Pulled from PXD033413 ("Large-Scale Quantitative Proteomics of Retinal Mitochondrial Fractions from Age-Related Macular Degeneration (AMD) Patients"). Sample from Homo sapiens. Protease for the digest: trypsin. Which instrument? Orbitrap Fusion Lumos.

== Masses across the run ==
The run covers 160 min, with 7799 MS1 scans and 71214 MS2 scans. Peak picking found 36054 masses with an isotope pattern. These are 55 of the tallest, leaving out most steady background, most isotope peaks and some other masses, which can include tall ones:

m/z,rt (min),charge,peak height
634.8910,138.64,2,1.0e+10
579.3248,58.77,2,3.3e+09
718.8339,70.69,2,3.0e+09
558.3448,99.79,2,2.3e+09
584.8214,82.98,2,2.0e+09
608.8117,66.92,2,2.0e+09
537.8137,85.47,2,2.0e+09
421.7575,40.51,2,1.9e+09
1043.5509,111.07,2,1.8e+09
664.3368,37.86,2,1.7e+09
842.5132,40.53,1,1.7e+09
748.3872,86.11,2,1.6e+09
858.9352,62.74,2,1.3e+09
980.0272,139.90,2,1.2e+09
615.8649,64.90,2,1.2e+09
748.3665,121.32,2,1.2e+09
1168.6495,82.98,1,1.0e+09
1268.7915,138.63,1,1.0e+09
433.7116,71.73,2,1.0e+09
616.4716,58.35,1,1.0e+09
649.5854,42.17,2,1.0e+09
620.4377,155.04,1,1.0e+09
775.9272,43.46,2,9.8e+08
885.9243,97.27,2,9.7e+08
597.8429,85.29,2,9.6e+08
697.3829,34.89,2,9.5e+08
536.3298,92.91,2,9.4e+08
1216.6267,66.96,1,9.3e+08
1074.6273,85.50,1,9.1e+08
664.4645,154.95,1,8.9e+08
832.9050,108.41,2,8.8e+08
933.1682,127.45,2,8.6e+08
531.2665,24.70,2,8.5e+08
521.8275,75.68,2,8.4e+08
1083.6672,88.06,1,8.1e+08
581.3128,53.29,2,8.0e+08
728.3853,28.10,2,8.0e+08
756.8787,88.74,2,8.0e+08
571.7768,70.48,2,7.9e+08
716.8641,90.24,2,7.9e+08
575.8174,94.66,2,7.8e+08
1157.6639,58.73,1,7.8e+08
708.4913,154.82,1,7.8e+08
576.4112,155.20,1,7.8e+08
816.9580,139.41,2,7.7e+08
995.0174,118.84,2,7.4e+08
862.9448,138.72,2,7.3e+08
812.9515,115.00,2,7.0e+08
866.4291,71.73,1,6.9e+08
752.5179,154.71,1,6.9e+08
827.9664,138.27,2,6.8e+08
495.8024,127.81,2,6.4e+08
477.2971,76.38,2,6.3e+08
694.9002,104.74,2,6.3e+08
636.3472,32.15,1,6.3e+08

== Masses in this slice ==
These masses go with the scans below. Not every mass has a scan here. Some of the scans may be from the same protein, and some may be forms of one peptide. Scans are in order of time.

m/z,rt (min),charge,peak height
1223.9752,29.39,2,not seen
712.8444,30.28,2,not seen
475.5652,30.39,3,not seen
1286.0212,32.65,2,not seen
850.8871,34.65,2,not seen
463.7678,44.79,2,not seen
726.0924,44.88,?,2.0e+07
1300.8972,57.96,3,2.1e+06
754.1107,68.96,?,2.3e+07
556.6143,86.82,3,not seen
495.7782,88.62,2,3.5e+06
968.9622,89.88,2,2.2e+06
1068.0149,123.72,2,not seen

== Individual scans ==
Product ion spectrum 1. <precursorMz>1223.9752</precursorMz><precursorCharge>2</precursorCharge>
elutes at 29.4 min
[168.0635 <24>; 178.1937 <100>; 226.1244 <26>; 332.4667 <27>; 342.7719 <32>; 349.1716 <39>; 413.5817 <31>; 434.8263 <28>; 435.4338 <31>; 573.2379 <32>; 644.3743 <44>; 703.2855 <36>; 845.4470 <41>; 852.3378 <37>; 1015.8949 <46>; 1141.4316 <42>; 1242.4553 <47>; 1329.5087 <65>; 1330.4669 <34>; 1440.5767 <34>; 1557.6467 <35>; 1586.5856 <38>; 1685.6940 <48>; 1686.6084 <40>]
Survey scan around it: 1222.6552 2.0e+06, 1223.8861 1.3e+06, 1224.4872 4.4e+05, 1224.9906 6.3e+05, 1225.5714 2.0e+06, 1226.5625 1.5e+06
Top candidate: DSSQPSC(cam)VEQSTSSDENEMSDK (probable, 90%)
Peak annotations: y12 (1329.51), y15 (1685.69), y10 (1141.43), y3 (349.17), y7 (852.34)

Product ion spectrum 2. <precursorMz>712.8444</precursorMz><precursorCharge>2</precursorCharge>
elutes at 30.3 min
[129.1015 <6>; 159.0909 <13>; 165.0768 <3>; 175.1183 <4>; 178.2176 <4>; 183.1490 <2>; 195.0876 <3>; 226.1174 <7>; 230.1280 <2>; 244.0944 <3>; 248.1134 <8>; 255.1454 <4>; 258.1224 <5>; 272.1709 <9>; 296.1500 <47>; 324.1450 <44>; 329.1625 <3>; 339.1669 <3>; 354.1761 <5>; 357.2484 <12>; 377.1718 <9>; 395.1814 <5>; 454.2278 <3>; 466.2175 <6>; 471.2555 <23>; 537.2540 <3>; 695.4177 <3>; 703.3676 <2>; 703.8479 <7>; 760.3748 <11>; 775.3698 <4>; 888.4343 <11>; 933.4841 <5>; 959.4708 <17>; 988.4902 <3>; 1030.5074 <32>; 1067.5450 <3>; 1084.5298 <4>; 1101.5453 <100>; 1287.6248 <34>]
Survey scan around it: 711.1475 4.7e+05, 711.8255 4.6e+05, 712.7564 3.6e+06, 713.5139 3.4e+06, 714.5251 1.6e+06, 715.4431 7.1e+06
Top candidate: HWAAAQSQC(cam)LPR (confident, 99%)
Peak annotations: y10 (1101.55), a2 (296.15), b2 (324.15), y11 (1287.62), y9 (1030.51), y8 (959.47), W immonium (159.09), y7 (888.43), y6 (760.37), b3-H2O (377.17), y2 (272.17), b4 (466.22), b3 (395.18), int(WA) (258.12), y1 (175.12), y2-NH3 (255.15), int(WAA) (329.16), b5 (537.25), int(WA-CO) (230.13)

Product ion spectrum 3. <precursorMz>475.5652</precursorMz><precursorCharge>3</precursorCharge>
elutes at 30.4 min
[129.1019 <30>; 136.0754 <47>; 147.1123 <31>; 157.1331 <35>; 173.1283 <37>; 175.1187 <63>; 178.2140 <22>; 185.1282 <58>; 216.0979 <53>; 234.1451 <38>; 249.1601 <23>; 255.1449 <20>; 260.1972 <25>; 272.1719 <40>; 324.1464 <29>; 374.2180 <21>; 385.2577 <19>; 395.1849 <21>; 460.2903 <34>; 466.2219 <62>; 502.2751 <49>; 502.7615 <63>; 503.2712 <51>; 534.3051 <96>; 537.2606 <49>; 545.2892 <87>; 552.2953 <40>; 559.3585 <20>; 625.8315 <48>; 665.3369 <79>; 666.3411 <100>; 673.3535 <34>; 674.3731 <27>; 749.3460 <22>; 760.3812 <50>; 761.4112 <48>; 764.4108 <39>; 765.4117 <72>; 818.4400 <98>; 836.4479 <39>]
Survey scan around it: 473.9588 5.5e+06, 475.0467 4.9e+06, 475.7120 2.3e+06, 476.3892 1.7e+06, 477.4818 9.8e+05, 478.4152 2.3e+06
The same neutral mass as scan 2, in a different charge state and at about the same time. The peaks in common include scan 2's b2, b3, b4, b5, y1, y2 and y6.
Top candidate: HWAAAQSQC(cam)LPR (confident, 99%)
Peak annotations: y4 (545.29), y1 (175.12), b4 (466.22), y6 (760.38), b5 (537.26), y2 (272.17), y5 (673.35), b2 (324.15), b3 (395.18), y2-NH3 (255.14), y3 (385.26)
Probable co-eluting peptide: LAVYQAGAR (2+, m/z 474.77): b2 (185.13), y4 (374.22), y5 (502.28), y6 (665.34), y7 (764.41)

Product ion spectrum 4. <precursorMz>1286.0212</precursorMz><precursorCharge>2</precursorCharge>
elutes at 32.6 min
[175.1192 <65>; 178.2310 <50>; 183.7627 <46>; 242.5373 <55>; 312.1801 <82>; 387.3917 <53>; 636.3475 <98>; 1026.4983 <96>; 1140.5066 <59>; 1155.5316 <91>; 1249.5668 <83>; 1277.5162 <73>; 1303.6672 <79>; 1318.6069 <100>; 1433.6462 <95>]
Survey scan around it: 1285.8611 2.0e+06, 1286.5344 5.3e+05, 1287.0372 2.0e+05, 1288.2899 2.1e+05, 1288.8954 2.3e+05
Top candidate: YTDQGGEEEEDYESEEQLQHR (probable, 90%)
Peak annotations: y10 (1318.61), y8 (1026.50), y11 (1433.65), y9 (1155.53), y2 (312.18), precursor-NH3^2 (1277.52), y1 (175.12)

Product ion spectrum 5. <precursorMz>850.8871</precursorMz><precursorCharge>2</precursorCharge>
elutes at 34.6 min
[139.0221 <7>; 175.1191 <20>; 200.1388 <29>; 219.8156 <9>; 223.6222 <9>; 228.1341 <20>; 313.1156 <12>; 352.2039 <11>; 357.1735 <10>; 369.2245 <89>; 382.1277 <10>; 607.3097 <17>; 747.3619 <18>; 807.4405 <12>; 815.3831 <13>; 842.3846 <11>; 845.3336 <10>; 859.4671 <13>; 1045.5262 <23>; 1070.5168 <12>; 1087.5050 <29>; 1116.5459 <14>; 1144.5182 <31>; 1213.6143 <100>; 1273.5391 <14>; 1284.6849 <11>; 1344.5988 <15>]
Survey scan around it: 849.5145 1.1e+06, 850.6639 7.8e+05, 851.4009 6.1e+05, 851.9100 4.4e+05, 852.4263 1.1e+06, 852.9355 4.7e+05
Top candidate: unidentified

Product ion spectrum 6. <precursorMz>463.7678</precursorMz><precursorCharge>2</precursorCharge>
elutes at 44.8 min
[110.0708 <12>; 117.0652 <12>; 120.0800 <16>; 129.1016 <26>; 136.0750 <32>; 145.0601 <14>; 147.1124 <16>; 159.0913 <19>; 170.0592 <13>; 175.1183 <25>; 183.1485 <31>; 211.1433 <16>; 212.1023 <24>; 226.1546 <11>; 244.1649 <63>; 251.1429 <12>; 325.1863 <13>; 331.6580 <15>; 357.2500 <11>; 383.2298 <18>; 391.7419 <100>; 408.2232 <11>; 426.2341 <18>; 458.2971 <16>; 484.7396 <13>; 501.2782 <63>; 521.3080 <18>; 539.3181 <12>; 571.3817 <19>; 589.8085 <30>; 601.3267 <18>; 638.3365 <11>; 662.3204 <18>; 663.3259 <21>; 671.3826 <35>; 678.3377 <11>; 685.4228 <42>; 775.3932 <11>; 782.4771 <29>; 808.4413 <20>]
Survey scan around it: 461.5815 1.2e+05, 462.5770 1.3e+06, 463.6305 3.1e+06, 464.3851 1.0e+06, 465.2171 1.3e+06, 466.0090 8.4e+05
Top candidate: GSPNLTLPK (confident, 99%)
Peak annotations: y7^2 (391.74), y2 (244.16), y6 (685.42), y7 (782.48), y1-H2O (129.10), y5 (571.38), int(PNLT) (426.23), y7-NH3^2 (383.23), y1 (147.11), y4 (458.30), b2 (145.06), int(PNL) (325.19), a2 (117.07), int(PNLTL) (539.32), y2-H2O (226.15), y3 (357.25)
Probable co-eluting peptide: LPPLC(cam)HGLPTQR (3+, m/z 463.59): y1 (175.12), b2 (211.14), y4 (501.28), y6 (671.38), b7 (775.39), y7 (808.44)

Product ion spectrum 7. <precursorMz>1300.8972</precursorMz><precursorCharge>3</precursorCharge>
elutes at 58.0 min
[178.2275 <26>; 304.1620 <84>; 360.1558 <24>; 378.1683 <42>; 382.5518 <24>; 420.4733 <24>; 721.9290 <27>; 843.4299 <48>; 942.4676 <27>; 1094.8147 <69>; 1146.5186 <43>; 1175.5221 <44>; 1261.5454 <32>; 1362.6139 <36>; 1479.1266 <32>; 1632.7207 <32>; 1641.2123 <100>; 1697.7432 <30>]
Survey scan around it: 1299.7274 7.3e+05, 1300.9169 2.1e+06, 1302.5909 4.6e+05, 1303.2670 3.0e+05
Top candidate: FETLEPEVSHEETEHSYHVEETDSSEPVVEDER (possible, 60%) / anything else (possible, 40%)
Peak annotations: y28^2 (1641.21), y2 (304.16), y7 (843.43), y10 (1146.52), b3 (378.17), y12 (1362.61), y11 (1261.55), y28-NH3^2 (1632.72), b3-H2O (360.16)

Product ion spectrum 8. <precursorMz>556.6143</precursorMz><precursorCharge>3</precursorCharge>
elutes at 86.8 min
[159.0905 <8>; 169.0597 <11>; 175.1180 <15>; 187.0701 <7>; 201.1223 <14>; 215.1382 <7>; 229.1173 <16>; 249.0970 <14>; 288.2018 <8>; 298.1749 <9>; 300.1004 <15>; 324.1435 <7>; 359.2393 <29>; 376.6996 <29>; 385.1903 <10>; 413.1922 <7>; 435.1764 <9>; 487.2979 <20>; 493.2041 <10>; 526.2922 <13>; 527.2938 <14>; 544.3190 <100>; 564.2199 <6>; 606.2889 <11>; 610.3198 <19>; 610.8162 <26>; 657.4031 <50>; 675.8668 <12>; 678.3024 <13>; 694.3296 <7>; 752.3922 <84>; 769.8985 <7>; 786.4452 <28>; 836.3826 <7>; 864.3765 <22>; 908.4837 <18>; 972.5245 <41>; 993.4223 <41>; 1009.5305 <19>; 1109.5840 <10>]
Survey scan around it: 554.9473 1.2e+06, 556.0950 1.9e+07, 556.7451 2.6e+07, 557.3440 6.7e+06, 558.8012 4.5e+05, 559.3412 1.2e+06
Top candidate: EGMLQHWELGQALR (confident, 99%)
Peak annotations: y5 (544.32), y6 (657.40), b8-H2O (993.42), y8 (972.52), y3 (359.24), y7 (786.45), y10-NH3^2 (610.82), b7-H2O (864.38), y4 (487.30), y10-H2O^2 (610.32), b3-H2O (300.10), y1 (175.12), y5-NH3 (527.29), b6-H2O (678.30), y11^2 (675.87), b2-H2O (169.06), y9 (1109.58), W immonium (159.09), y2 (288.20), y13^2 (769.90), int(HW) (324.14), b2 (187.07)

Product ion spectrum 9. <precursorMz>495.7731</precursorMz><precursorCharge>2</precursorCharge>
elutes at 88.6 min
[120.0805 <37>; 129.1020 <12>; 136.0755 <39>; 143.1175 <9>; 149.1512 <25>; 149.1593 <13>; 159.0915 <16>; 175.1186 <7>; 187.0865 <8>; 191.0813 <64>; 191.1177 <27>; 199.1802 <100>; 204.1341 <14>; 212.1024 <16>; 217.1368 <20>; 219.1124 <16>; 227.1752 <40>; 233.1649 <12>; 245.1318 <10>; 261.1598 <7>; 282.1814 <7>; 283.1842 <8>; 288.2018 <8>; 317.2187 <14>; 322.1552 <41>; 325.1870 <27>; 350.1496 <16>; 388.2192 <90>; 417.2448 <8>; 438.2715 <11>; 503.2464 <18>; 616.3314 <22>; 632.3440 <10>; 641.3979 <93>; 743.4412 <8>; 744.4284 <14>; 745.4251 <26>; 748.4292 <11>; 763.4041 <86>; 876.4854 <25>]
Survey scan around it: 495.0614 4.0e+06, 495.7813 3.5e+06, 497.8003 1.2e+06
Top candidate: YWPNILGK (probable, 90%)
Peak annotations: y6 (641.40), a2 (322.16), Y immonium (136.08), int(PNI) (325.19), W immonium (159.09), b2 (350.15), y3 (317.22), y2 (204.13), y1-H2O (129.10), int(PNIL) (438.27)

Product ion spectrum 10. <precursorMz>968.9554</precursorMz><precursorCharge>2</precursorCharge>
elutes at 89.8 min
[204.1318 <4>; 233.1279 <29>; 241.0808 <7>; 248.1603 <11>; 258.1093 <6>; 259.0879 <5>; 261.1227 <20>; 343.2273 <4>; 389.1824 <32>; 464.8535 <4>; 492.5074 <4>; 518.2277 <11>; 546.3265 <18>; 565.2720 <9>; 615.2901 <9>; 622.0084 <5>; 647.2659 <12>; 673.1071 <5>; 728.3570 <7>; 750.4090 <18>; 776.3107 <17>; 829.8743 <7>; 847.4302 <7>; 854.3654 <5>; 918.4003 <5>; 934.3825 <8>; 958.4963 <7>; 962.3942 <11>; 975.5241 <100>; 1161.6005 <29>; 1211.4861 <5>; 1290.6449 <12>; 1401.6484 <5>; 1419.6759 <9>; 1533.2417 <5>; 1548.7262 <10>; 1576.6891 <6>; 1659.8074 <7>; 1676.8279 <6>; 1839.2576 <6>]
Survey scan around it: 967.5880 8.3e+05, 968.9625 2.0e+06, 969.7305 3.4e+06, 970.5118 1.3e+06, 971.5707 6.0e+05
Top candidate: PYQEEEWPQGFGQLTK (confident, 99%)
Peak annotations: y9 (975.52), b3 (389.18), a2 (233.13), y10 (1161.60), b2 (261.12), y7 (750.41), y5 (546.33), b6 (776.31), y11 (1290.64), b5 (647.27), b4 (518.23), b7 (962.39), y2 (248.16), y13 (1548.73), y12 (1419.68), int(PQGFGQ) (615.29), y9-NH3 (958.50), b13 (1576.69), int(QE) (258.11), y3-H2O (343.23)

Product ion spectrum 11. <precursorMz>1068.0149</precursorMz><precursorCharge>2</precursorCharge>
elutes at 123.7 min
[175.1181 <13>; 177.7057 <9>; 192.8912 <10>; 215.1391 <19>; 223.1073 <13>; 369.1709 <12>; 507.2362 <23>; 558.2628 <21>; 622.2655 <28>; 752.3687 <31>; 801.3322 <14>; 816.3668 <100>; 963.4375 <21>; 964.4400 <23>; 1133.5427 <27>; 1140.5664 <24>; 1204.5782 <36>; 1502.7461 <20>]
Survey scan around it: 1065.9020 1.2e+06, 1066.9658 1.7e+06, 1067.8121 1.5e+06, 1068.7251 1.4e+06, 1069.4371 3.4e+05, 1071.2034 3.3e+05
Top candidate: TLMSAEANLAGLFPPN(deam)GM(ox)QR (probable, 90%)
Peak annotations: y7 (816.37), y11 (1204.58), y7-CH4SO (752.37), y5 (622.27), y10 (1133.54), y8 13C (964.44), y4 (507.24), y5-CH4SO (558.26), y8 (963.44), y14 (1502.75), b2 (215.14), y1 (175.12)

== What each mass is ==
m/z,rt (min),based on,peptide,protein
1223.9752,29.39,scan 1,DSSQPSC(cam)VEQSTSSDENEMSDK,PTPN13
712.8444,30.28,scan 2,HWAAAQSQC(cam)LPR,H6PD
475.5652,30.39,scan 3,HWAAAQSQC(cam)LPR,H6PD
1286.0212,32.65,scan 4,YTDQGGEEEEDYESEEQLQHR,COQ9
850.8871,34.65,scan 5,unassigned,-
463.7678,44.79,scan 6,GSPNLTLPK,PTPN13
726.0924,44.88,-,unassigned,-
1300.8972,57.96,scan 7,FETLEPEVSHEETEHSYHVEETDSSEPVVEDER (uncertain),"a variant or close relative of ASPH, if the peptide is right"
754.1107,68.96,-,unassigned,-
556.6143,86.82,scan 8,EGMLQHWELGQALR,ACP2
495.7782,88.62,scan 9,YWPNILGK,PTPN13
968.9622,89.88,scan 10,PYQEEEWPQGFGQLTK,ACP2
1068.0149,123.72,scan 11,TLMSAEANLAGLFPPN(deam)GM(ox)QR,ACP2

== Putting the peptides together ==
- Scans 1, 6 and 9: 3 peptides of Tyrosine-protein phosphatase non-receptor type 13 (PTPN13, Q12923). These scans cover residues 1617-1638, 2031-2039 and 2322-2329 of its 2485 residues.
- Scans 8, 10 and 11: 3 peptides of Lysosomal acid phosphatase (ACP2, P11117). These scans cover residues 55-84 and 110-129 of its 423 residues.